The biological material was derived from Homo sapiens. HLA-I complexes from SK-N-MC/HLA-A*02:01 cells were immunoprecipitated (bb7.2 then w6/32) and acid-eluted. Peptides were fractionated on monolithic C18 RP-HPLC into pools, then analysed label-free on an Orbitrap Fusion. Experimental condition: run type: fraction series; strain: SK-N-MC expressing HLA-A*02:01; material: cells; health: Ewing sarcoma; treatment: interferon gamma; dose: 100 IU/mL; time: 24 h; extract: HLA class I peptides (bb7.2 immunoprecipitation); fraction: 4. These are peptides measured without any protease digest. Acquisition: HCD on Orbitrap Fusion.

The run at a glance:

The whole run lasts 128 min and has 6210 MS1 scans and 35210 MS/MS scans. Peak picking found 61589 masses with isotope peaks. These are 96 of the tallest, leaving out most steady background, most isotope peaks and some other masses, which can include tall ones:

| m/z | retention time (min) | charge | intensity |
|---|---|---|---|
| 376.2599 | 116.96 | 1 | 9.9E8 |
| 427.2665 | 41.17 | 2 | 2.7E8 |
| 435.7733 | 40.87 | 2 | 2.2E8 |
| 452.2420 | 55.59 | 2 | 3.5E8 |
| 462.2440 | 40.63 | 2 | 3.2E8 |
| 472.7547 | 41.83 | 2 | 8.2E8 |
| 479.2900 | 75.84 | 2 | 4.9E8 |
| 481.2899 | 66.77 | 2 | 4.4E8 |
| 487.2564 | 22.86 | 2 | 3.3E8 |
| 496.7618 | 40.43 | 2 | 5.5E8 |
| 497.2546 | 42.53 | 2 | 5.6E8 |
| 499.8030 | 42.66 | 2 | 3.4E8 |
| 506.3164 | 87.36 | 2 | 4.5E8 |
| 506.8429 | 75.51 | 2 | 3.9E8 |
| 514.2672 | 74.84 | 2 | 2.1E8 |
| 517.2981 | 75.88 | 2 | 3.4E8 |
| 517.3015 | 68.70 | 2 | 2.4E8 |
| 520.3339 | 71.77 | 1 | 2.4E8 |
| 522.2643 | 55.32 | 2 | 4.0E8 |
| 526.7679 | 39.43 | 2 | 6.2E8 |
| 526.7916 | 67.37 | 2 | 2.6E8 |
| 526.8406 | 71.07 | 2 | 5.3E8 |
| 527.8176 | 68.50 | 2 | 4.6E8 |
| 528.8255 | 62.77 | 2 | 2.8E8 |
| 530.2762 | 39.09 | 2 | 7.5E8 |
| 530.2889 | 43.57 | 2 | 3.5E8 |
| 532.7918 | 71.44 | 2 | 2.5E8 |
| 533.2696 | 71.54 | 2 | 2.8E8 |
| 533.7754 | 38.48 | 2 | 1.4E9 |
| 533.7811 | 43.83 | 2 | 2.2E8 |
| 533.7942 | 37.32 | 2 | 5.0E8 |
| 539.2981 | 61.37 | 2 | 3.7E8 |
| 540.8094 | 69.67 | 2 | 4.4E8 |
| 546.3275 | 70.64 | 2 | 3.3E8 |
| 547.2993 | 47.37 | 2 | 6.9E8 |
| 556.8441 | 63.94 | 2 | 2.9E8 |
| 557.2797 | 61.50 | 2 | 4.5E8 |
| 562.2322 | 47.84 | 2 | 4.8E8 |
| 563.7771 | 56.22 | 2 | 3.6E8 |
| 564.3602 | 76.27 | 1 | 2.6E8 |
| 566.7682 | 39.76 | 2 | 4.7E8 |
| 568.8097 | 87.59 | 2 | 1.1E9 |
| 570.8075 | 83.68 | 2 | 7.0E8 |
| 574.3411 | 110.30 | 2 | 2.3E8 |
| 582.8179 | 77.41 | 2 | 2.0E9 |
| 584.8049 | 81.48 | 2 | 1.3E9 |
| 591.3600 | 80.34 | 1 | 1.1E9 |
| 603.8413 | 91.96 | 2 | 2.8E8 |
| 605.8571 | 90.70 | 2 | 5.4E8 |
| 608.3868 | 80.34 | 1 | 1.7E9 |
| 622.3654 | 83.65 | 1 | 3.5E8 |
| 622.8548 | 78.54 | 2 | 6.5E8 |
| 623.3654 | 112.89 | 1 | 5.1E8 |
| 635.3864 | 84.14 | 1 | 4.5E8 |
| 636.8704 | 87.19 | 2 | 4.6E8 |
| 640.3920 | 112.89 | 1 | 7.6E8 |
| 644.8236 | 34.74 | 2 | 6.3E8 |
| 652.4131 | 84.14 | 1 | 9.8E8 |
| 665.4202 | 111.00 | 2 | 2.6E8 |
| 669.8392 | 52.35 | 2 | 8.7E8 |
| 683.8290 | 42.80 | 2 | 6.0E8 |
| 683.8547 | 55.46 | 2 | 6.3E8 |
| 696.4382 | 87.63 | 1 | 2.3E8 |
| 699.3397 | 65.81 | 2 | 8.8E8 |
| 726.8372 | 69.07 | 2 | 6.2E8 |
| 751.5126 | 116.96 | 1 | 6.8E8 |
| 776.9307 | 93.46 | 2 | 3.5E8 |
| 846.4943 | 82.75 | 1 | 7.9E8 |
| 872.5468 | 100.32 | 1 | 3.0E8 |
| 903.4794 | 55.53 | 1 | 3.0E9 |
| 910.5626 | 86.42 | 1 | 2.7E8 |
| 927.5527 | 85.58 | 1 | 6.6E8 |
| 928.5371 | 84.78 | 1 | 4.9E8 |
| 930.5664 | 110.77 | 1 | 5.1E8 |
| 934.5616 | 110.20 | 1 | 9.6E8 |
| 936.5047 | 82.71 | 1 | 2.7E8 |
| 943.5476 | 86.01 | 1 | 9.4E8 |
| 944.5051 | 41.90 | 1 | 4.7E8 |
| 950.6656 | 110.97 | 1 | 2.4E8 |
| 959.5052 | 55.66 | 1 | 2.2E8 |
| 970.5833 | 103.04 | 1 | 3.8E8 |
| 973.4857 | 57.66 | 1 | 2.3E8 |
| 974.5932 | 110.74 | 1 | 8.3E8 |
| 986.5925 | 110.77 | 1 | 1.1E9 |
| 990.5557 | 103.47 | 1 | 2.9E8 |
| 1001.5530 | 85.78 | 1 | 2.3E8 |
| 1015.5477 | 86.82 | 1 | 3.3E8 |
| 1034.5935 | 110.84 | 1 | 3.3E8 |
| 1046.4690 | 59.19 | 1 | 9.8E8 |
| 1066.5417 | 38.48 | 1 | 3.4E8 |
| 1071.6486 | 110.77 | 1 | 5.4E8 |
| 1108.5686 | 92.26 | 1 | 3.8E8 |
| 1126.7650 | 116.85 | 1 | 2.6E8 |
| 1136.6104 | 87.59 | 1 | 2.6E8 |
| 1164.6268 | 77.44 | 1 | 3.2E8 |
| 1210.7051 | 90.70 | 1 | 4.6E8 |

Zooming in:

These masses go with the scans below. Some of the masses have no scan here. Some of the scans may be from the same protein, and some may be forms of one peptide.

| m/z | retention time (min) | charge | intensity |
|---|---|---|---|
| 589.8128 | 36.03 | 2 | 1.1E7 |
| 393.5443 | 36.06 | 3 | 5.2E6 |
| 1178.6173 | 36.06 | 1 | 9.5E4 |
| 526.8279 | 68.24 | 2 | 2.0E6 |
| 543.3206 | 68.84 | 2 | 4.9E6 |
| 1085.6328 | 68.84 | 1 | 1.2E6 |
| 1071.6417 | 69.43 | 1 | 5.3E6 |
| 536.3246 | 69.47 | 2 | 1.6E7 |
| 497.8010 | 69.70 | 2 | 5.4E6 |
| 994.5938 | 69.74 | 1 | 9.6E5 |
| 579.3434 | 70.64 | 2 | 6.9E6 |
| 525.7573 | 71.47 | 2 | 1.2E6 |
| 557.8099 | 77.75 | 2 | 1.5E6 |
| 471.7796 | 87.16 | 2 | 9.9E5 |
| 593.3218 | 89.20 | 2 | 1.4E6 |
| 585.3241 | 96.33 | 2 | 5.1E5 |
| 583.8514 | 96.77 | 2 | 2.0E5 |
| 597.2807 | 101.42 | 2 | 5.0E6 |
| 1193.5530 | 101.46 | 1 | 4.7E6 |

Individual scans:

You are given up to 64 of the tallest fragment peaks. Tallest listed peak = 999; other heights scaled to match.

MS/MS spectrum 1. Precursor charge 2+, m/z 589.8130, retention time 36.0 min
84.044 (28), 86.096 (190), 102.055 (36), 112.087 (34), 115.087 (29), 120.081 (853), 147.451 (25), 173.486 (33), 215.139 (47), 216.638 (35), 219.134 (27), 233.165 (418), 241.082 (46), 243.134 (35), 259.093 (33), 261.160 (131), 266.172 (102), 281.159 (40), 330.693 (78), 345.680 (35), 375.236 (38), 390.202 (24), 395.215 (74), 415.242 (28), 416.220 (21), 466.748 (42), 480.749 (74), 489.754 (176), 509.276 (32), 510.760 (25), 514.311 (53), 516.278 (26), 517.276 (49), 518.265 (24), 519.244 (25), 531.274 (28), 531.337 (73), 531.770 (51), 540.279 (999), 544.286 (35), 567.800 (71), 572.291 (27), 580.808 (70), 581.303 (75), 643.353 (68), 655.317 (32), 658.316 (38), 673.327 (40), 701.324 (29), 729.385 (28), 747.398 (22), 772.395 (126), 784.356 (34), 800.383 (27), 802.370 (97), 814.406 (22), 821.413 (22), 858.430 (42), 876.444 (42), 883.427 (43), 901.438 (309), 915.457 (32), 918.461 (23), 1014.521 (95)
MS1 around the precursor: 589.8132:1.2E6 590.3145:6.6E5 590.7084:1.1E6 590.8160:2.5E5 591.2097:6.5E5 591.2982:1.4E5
Labelled peaks:
* 219.134 = y2 +TV
* 375.236 = y3 +R
* 531.337 = y4 +R
* 266.172 = y4(2+)
* 330.693 = y5(2+) +E
* 395.215 = y6(2+) +E
* 918.461 = y7 +E
* 516.278 = y8(2+) +L
* 261.160 = b2 +FL
* 390.202 = b3 +E
* 519.244 = b4 +E
* 480.749 = b7(2+) +ERR
* 531.274 = b8(2+) +T
* 514.311 = y4-NH3
* 643.353 = y5-NH3
* 772.395 = y6-NH3
* 901.438 = y7-NH3
* 1014.521 = y8-NH3
* 233.165 = a2
* 580.808 = prec-H2O(2+)
* 581.303 = prec-NH3(2+)
* 215.139 = internal-LE-CO
* 241.082 = internal-EE-H2O
* 243.134 = internal-LE
* 259.093 = internal-EE
* 84.044 = imm E-H2O
* 86.096 = imm L/I
* 102.055 = imm E
* 112.087 = imm R-NH3
* 120.081 = imm F
Hits:
* FLEEERRTV 99%
From: Paraneoplastic antigen Ma3 (PNMA3, Q9UL41)

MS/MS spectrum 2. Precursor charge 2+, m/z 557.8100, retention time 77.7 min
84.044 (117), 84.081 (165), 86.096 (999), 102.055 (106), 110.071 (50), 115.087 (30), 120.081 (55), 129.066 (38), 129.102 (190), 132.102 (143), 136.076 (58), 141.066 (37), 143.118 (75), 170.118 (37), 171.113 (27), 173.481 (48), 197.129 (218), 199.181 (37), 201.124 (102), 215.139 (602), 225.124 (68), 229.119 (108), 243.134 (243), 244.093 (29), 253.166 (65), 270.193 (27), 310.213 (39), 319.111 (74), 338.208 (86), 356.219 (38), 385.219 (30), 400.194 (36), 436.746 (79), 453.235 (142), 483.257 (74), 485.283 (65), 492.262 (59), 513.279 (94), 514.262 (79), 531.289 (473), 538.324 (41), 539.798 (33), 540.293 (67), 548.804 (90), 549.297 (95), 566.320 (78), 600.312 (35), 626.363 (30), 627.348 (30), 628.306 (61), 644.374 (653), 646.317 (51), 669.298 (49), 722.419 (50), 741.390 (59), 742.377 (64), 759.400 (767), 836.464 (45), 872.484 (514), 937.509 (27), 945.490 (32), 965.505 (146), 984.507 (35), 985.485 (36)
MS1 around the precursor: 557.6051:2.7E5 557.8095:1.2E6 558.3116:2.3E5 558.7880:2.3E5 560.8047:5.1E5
Labelled peaks:
* 132.102 = y1 +L
* 531.289 = y4 +RNE
* 644.374 = y5 +I
* 759.400 = y6 +D
* 872.484 = y7 +L
* 436.746 = y7(2+)
* 243.134 = b2 +EL
* 356.219 = b3 +L
* 492.262 = b8(2+)
* 513.279 = y4-H2O
* 514.262 = y4-NH3
* 626.363 = y5-H2O
* 627.348 = y5-NH3
* 741.390 = y6-H2O
* 742.377 = y6-NH3
* 225.124 = b2-H2O
* 338.208 = b3-H2O
* 453.235 = b4-H2O
* 566.320 = b5-H2O
* 722.419 = b6-H2O
* 836.464 = b7-H2O
* 965.505 = b8-H2O
* 483.257 = b8-H2O(2+)
* 102.055 = a1
* 215.139 = a2
* 548.804 = prec-H2O(2+)
* 549.297 = prec-NH3(2+)
* 201.124 = internal-LD-CO
* 229.119 = internal-LD
* 244.093 = internal-NE
* 270.193 = internal-IR
* 385.219 = internal-DIR
* 400.194 = internal-RNE
* 84.044 = imm E-H2O
* 86.096 = imm L/I
Hits:
* ELLDIRNEL 99%
From: Centrosomal protein of 120 kDa (CEP120, Q8N960)

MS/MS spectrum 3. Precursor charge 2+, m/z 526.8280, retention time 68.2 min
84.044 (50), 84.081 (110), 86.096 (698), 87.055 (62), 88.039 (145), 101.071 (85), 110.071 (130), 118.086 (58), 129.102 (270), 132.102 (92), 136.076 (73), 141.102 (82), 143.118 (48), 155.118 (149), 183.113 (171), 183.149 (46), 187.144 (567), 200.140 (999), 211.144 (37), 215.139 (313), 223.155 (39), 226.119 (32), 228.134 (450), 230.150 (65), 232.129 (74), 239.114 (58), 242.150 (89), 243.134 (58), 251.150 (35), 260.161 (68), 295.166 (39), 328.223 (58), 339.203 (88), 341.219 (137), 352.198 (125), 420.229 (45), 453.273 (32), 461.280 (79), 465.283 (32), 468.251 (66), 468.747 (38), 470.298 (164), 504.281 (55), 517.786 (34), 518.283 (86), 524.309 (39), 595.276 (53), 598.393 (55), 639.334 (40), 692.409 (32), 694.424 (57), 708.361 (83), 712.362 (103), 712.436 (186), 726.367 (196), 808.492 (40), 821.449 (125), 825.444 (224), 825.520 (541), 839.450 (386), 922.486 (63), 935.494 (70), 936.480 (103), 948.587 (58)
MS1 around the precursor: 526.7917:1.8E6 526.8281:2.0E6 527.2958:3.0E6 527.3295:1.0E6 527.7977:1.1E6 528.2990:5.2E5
Labelled peaks:
* 132.102 = y1 +L
* 260.161 = y2 +Q
* 470.298 = y4 +PL
* 598.393 = y5 +K
* 712.436 = y6 +N
* 825.520 = y7 +L
* 228.134 = b2 +NI
* 341.219 = b3 +L
* 461.280 = b8(2+)
* 242.150 = y2-H2O
* 243.134 = y2-NH3
* 453.273 = y4-NH3
* 808.492 = y7-NH3
* 87.055 = a1
* 200.140 = a2
* 183.149 = internal-PL-CO
* 211.144 = internal-PL
* 339.203 = internal-PLQ
* 84.044 = imm Q-NH3
* 84.081 = imm K-NH3
* 86.096 = imm L/I
* 101.071 = imm Q
Hits:
* NILNKPLQL 99%
From: Serine/threonine-protein kinase Sgk1 (SGK1, O00141)
Probable second peptide in the scan: TLLSDTKYL, charge 2, m/z 527.30; its peaks: b2 215.139, y2 295.166, b3 328.223, y4 524.309, y5 639.334, y6 726.367, y7 839.450, b8 922.486

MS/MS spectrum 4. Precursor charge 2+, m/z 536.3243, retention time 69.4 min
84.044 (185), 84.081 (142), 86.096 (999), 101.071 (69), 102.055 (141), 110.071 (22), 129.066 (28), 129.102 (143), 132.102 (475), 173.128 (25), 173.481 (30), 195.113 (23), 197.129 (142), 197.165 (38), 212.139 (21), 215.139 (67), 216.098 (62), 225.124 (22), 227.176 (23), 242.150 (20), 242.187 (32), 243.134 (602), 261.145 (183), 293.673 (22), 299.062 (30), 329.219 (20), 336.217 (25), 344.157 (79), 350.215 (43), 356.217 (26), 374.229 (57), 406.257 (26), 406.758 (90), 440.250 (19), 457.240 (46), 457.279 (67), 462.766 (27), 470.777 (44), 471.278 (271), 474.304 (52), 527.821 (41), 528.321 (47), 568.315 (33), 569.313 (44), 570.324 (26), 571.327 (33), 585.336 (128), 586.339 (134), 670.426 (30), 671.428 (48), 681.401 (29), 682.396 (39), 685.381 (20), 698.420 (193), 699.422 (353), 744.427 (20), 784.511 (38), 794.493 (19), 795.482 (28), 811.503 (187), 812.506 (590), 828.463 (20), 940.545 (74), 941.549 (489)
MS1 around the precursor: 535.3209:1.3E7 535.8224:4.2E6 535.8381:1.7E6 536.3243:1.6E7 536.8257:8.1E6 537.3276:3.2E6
Labelled peaks:
* 132.102 = y1 +L
* 261.145 = y2 +E
* 374.229 = y3 +L
* 242.187 = b2 +KL
* 329.219 = b3 +S
* 457.279 = b4 +Q
* 585.336 = b5 +Q
* 698.420 = b6 +I
* 811.503 = b7 +L
* 406.257 = b7(2+)
* 940.545 = b8 +E
* 470.777 = b8(2+)
* 243.134 = y2-H2O
* 356.217 = y3-H2O
* 440.250 = b4-NH3
* 568.315 = b5-NH3
* 670.426 = a6
* 216.098 = internal-SQ
* 227.176 = internal-IL
* 242.150 = internal-QI
* 344.157 = internal-SQQ
* 457.240 = internal-LSQQ
* 84.044 = imm E-H2O
* 84.081 = imm K-NH3
* 86.096 = imm L/I
* 101.071 = imm Q
* 102.055 = imm E
Hits:
* KLSQQILEL 99%
From: Poly(A) RNA polymerase GLD2 (TENT2, Q6PIY7)

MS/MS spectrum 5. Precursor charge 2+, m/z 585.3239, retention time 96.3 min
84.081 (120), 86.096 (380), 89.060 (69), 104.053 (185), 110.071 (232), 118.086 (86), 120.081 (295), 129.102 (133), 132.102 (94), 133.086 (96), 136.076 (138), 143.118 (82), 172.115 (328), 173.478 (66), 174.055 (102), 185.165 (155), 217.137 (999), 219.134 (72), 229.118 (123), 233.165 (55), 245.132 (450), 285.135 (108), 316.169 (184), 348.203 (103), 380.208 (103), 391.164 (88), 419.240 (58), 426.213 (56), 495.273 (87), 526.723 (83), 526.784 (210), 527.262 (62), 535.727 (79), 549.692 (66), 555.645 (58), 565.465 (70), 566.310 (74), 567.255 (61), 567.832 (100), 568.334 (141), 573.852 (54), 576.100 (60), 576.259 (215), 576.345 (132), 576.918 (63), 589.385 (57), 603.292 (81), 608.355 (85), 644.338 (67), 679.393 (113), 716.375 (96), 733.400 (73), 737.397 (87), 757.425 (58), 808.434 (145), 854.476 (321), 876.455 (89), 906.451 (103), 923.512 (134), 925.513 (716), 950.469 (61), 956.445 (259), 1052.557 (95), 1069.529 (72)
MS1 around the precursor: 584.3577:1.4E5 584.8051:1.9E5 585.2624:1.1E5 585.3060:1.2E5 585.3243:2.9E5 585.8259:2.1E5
Labelled peaks:
* 118.086 = y1 +V
* 644.338 = y5
* 757.425 = y6 +L
* 854.476 = y7 +P
* 925.513 = y8 +A
* 245.132 = b2 +MI
* 316.169 = b3 +A
* 923.512 = b8
* 1052.557 = b9 +E
* 526.784 = b9(2+)
* 229.118 = y2-H2O
* 217.137 = a2
* 285.135 = internal-HF
* 348.203 = internal-PLH
* 419.240 = internal-APLH
* 495.273 = internal-PLHF
* 527.262 = internal-HFLE
* 608.355 = internal-PLHFL
* 737.397 = internal-PLHFLE
* 86.096 = imm L/I
* 104.053 = imm M
* 110.071 = imm H
* 120.081 = imm F
Hits:
* MIAPLHFLEV 99%
From: Jun dimerization protein 2 (JDP2, Q8WYK2)

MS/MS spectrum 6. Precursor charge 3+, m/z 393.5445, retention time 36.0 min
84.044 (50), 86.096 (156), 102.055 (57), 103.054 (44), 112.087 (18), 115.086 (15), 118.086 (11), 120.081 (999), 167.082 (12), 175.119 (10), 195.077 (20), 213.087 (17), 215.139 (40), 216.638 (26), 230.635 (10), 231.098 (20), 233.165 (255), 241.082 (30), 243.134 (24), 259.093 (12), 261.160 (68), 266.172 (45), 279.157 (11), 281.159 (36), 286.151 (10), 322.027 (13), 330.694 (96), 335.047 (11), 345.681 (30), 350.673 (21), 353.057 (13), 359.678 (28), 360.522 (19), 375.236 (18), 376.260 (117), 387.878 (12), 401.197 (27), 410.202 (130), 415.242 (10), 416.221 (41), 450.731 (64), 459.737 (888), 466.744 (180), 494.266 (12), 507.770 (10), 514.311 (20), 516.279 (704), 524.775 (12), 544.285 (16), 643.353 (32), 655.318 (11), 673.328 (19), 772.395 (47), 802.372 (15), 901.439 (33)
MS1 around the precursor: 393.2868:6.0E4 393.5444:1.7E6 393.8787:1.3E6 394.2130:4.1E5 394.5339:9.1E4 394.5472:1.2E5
The same neutral mass as scan 1, at another charge and at about the same time. The peaks in common include scan 1's b2, y3, y4(2+), y5(2+) and y8(2+).
Labelled peaks:
* 118.086 = y1 +V
* 375.236 = y3 +RT
* 266.172 = y4(2+) +R
* 330.694 = y5(2+) +E
* 459.737 = y7(2+) +EE
* 516.279 = y8(2+) +L
* 261.160 = b2 +FL
* 514.311 = y4-NH3
* 643.353 = y5-NH3
* 772.395 = y6-NH3
* 901.439 = y7-NH3
* 450.731 = y7-H2O(2+)
* 507.770 = y8-NH3(2+)
* 233.165 = a2
* 215.139 = internal-LE-CO
* 231.098 = internal-EE-CO
* 241.082 = internal-EE-H2O
* 243.134 = internal-LE
* 259.093 = internal-EE
* 286.151 = internal-ER
* 84.044 = imm E-H2O
* 86.096 = imm L/I
* 102.055 = imm E
* 112.087 = imm R-NH3
* 120.081 = imm F
Hits:
* FLEEERRTV 99%
From: Paraneoplastic antigen Ma3 (PNMA3, Q9UL41)

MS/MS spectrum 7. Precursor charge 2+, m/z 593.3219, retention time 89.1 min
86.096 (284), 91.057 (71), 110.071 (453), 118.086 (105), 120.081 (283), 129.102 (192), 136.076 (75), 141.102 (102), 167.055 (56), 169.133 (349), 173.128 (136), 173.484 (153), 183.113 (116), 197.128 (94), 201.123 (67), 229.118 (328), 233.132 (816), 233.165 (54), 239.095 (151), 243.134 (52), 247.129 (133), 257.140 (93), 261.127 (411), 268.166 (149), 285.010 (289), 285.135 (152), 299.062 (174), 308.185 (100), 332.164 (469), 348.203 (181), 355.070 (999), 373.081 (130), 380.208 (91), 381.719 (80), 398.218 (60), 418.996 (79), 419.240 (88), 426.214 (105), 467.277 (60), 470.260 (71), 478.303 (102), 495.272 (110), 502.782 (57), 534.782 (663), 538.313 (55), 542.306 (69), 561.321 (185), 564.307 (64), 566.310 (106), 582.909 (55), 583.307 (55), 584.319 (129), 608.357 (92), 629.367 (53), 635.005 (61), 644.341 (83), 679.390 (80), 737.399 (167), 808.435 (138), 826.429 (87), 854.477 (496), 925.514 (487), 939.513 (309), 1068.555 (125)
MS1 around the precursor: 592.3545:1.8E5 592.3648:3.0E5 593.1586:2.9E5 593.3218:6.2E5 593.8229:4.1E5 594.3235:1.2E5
Against scan 5, this peptide measures about 16.00 Da heavier. The peaks in common include that scan's y1, y5, y7 and y8. Shifted by that mass, divided by the ion's charge: that scan's b2 to 261.127, b3 to 332.164, b8 to 939.513, b9 to 1068.555, b9(2+) to 534.782.
Labelled peaks:
* 118.086 = y1 +V
* 247.129 = y2 +E
* 644.341 = y5 +HFL
* 854.477 = y7 +PL
* 925.514 = y8 +A
* 261.127 = b2 +M[Oxidation]I
* 332.164 = b3 +A
* 542.306 = b5 +PL
* 826.429 = b7 +HF
* 939.513 = b8 +L
* 470.260 = b8(2+)
* 1068.555 = b9 +E
* 534.782 = b9(2+)
* 229.118 = y2-H2O
* 197.128 = b2-CH4SO
* 268.166 = b3-CH4SO
* 478.303 = b5-CH4SO
* 233.132 = a2
* 561.321 = prec-CH4SO(2+)
* 584.319 = prec-H2O(2+)
* 243.134 = internal-LE
* 257.140 = internal-HF-CO
* 285.135 = internal-HF
* 348.203 = internal-PLH
* 398.218 = internal-LHF
* 419.240 = internal-APLH
* 495.272 = internal-PLHF
* 608.357 = internal-PLHFL
* 737.399 = internal-PLHFLE
* 86.096 = imm L/I
* 110.071 = imm H
* 120.081 = imm F
Hits:
* M[Oxidation]IAPLHFLEV 99%
From: Jun dimerization protein 2 (JDP2, Q8WYK2)

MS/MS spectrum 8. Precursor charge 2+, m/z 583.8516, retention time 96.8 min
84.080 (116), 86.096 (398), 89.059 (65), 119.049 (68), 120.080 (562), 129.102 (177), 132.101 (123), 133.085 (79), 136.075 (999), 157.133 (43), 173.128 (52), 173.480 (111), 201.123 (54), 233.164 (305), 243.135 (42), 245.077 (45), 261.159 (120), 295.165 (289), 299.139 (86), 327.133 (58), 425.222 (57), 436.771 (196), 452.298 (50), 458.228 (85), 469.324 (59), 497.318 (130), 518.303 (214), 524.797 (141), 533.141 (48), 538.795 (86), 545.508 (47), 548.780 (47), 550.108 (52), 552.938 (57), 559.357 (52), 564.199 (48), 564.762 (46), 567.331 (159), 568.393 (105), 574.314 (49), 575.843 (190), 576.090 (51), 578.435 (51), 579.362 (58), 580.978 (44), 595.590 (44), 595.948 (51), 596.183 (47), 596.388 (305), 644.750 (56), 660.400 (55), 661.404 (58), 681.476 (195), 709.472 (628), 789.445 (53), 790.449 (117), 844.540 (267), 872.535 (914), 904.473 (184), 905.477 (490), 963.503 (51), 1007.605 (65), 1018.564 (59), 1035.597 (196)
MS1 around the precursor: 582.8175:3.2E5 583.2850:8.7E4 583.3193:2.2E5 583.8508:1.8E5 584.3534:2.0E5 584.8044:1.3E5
Labelled peaks:
* 132.101 = y1 +L
* 295.165 = y2 +Y
* 458.228 = y3 +Y
* 497.318 = b4
* 596.388 = b5 +V
* 709.472 = b6 +I
* 872.535 = b7 +Y
* 436.771 = b7(2+)
* 1035.597 = b8 +Y
* 518.303 = b8(2+)
* 579.362 = b5-NH3
* 1018.564 = b8-NH3
* 469.324 = a4
* 568.393 = a5
* 681.476 = a6
* 844.540 = a7
* 1007.605 = a8
* 299.139 = internal-YY-CO
* 327.133 = internal-YY
* 86.096 = imm L/I
* 136.075 = imm Y
Hits:
* RLNLVIYYL 99%
From: Intraflagellar transport protein 56 (IFT56, A0AVF1)
Probable second peptide in the scan: FLDETLRSLA, charge 2, m/z 582.82; its peaks: b2 261.159, y5 559.357, y6 660.400, y7 789.445, y8 904.473

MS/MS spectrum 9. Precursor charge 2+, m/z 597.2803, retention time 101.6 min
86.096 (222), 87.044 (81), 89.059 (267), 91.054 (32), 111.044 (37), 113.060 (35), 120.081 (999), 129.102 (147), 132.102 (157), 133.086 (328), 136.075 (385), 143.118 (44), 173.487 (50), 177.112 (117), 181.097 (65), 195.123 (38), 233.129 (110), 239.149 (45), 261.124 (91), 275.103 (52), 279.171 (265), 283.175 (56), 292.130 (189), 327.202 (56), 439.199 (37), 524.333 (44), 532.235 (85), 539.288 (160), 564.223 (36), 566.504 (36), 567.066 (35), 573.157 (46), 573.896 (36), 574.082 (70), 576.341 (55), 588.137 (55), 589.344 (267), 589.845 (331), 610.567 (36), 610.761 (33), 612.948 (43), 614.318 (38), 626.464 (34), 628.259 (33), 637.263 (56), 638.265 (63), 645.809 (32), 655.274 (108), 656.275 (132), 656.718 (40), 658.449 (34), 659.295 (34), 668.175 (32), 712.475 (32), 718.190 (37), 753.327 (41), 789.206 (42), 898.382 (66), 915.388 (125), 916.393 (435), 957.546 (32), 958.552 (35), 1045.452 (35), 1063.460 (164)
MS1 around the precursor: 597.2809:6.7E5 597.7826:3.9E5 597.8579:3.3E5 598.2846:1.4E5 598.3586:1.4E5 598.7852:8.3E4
Labelled peaks:
* 132.102 = y1 +L
* 279.171 = y2 +F
* 539.288 = y4 +PY
* 292.130 = b2 +YQ
* 439.199 = b3 +F
* 655.274 = b5 +SE
* 915.388 = b7 +PY
* 275.103 = b2-NH3
* 637.263 = b5-H2O
* 86.096 = imm L/I
* 120.081 = imm F
* 136.075 = imm Y
Hits:
* YQFSEPYFL 99%
From: Sterile alpha motif domain-containing protein 9 (SAMD9, Q5K651)

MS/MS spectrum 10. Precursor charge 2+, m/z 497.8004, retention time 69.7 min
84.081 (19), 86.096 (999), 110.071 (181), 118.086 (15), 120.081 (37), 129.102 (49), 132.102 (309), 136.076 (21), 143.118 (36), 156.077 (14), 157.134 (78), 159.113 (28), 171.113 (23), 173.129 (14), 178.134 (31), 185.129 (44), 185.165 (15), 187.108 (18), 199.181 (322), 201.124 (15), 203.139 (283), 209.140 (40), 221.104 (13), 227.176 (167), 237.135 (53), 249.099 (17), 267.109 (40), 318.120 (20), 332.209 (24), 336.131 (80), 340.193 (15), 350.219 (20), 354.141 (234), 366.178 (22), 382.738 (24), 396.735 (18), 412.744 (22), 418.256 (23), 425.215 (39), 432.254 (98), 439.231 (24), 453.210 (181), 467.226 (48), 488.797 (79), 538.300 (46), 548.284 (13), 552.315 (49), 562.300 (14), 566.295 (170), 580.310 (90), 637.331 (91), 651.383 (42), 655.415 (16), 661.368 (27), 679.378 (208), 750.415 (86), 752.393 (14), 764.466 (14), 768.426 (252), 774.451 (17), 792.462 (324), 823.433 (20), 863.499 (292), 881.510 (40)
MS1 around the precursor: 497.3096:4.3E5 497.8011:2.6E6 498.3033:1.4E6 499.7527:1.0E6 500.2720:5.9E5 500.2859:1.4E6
Labelled peaks:
* 132.102 = y1 +I
* 203.139 = y2 +A
* 768.426 = y7
* 881.510 = y8 +L
* 227.176 = b2 +LL
* 580.310 = b5 +SEH
* 679.378 = b6 +V
* 340.193 = b6(2+)
* 792.462 = b7 +I
* 396.735 = b7(2+)
* 863.499 = b8 +A
* 432.254 = b8(2+)
* 185.129 = y2-H2O
* 750.415 = y7-H2O
* 562.300 = b5-H2O
* 661.368 = b6-H2O
* 774.451 = b7-H2O
* 199.181 = a2
* 552.315 = a5
* 651.383 = a6
* 764.466 = a7
* 488.797 = prec-H2O(2+)
* 173.129 = internal-LS-CO
* 201.124 = internal-LS
* 209.140 = internal-HV-CO
* 237.135 = internal-HV
* 249.099 = internal-EH-H2O
* 267.109 = internal-EH
* 336.131 = internal-SEH-H2O
* 350.219 = internal-HVI
* 354.141 = internal-SEH
* 366.178 = internal-EHV
* 453.210 = internal-SEHV
* 467.226 = internal-LSEH
* 86.096 = imm L/I
* 110.071 = imm H
Hits:
* LLSEHVIAI 85%
* SEHLLVLAL 15%
The fragments do not clearly separate these candidates.
From: DNA helicase MCM8 (MCM8, Q9UJA3)

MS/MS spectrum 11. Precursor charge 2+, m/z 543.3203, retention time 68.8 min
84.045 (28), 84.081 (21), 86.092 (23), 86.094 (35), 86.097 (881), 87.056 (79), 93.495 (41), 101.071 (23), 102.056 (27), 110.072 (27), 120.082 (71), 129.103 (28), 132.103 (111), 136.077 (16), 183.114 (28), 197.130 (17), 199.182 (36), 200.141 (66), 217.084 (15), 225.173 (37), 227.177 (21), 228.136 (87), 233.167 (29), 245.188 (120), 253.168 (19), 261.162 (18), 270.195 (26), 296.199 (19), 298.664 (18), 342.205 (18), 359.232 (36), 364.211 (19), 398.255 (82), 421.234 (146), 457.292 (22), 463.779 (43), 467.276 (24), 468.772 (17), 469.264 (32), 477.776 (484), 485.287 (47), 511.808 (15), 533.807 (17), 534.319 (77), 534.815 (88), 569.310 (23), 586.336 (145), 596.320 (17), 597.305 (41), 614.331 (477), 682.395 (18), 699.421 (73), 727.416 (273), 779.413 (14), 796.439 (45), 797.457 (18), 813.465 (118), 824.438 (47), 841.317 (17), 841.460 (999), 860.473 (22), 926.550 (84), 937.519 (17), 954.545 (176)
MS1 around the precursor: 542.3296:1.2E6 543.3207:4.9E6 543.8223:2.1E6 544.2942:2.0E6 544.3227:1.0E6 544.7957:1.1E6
Labelled peaks:
* 132.103 = y1 +L
* 245.188 = y2 +L
* 359.232 = y3 +N
* 270.195 = b2 +RL
* 398.255 = b3 +Q
* 485.287 = b4 +S
* 614.331 = b5 +E
* 727.416 = b6 +I
* 364.211 = b6(2+)
* 841.460 = b7 +N
* 421.234 = b7(2+)
* 954.545 = b8 +L
* 477.776 = b8(2+)
* 227.177 = y2-H2O
* 342.205 = y3-NH3
* 253.168 = b2-NH3
* 467.276 = b4-H2O
* 596.320 = b5-H2O
* 597.305 = b5-NH3
* 298.664 = b5-H2O(2+)
* 824.438 = b7-NH3
* 937.519 = b8-NH3
* 468.772 = b8-H2O(2+)
* 469.264 = b8-NH3(2+)
* 457.292 = a4
* 586.336 = a5
* 699.421 = a6
* 813.465 = a7
* 926.550 = a8
* 534.319 = prec-H2O(2+)
* 534.815 = prec-NH3(2+)
* 200.141 = internal-IN-CO
* 217.084 = internal-SE
* 228.136 = internal-IN
* 84.045 = imm E-H2O
* 86.097 = imm L/I
* 87.056 = imm N
* 101.071 = imm Q
* 102.056 = imm E
Hits:
* RLQSEINLL 99%
From: Centrosomal protein of 120 kDa (CEP120, Q8N960)

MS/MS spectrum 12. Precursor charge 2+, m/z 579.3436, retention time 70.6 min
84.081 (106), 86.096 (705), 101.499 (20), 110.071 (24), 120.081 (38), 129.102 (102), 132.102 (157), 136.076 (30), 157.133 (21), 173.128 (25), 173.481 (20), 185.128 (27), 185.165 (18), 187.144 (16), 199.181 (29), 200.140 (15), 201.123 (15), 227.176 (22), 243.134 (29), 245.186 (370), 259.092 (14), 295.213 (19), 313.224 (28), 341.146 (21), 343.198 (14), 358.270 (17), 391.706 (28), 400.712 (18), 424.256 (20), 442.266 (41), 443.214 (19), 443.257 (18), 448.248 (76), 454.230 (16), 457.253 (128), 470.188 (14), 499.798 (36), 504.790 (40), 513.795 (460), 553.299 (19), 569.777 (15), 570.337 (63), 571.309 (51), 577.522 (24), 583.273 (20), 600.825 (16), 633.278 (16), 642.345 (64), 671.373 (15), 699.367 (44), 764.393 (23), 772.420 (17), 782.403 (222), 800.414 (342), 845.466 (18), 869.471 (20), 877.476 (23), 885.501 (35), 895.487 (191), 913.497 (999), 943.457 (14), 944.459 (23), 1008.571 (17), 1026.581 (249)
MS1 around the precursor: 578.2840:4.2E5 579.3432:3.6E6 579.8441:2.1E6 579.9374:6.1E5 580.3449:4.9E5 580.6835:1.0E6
Labelled peaks:
* 132.102 = y1 +L
* 245.186 = y2 +L
* 358.270 = y3 +I
* 845.466 = y8
* 200.140 = b2 +KA
* 313.224 = b3 +L
* 442.266 = b4 +E
* 571.309 = b5 +E
* 642.345 = b6 +A
* 699.367 = b7 +G
* 800.414 = b8 +T
* 400.712 = b8(2+)
* 913.497 = b9 +I
* 457.253 = b9(2+)
* 1026.581 = b10 +L
* 513.795 = b10(2+)
* 227.176 = y2-H2O
* 295.213 = b3-H2O
* 424.256 = b4-H2O
* 553.299 = b5-H2O
* 782.403 = b8-H2O
* 391.706 = b8-H2O(2+)
* 895.487 = b9-H2O
* 448.248 = b9-H2O(2+)
* 1008.571 = b10-H2O
* 504.790 = b10-H2O(2+)
* 671.373 = a7
* 772.420 = a8
* 885.501 = a9
* 570.337 = prec-H2O(2+)
* 157.133 = internal-AL-CO
* 185.128 = internal-AL
* 243.134 = internal-LE
* 259.092 = internal-EE
* 343.198 = internal-AGTI
* 443.214 = internal-ALEE
* 84.081 = imm K-NH3
* 86.096 = imm L/I
Hits:
* KALEEAGTILL 99%
From: tRNA endonuclease ANKZF1 (ANKZF1, Q9H8Y5)

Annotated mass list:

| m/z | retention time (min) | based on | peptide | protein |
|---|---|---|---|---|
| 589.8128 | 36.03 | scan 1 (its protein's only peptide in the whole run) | FLEEERRTV | PNMA3 (rests on one peptide) |
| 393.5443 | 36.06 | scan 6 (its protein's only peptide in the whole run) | FLEEERRTV | PNMA3 (rests on one peptide) |
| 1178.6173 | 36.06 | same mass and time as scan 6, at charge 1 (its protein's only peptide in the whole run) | FLEEERRTV | PNMA3 (rests on one peptide) |
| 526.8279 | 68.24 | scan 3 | NILNKPLQL | SGK1 |
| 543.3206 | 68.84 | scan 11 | RLQSEINLL | CEP120 |
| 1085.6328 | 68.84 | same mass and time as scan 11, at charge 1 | RLQSEINLL | CEP120 |
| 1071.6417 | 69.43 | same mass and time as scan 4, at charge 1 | KLSQQILEL | TENT2 |
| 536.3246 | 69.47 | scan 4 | KLSQQILEL | TENT2 |
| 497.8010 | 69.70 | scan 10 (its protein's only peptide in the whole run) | LLSEHVIAI | MCM8 (rests on one peptide) |
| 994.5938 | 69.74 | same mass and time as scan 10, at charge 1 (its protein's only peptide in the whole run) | LLSEHVIAI | MCM8 (rests on one peptide) |
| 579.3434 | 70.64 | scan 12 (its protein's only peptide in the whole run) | KALEEAGTILL | ANKZF1 (rests on one peptide) |
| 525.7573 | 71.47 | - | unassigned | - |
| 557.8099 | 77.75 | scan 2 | ELLDIRNEL | CEP120 |
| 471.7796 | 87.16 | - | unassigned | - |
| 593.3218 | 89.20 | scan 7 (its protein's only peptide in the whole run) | M[Oxidation]IAPLHFLEV | JDP2 (rests on one peptide) |
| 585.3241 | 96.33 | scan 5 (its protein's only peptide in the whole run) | MIAPLHFLEV | JDP2 (rests on one peptide) |
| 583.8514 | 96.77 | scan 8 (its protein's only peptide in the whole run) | RLNLVIYYL | IFT56 (rests on one peptide) |
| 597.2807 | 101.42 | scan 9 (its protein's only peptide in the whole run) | YQFSEPYFL | SAMD9 (rests on one peptide) |
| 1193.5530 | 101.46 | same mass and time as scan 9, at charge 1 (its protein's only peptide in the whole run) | YQFSEPYFL | SAMD9 (rests on one peptide) |

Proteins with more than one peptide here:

- Scans 2 and 11: 2 peptides of Centrosomal protein of 120 kDa (CEP120, Q8N960). These scans cover residues 815-823 and 899-907 of its 986 residues.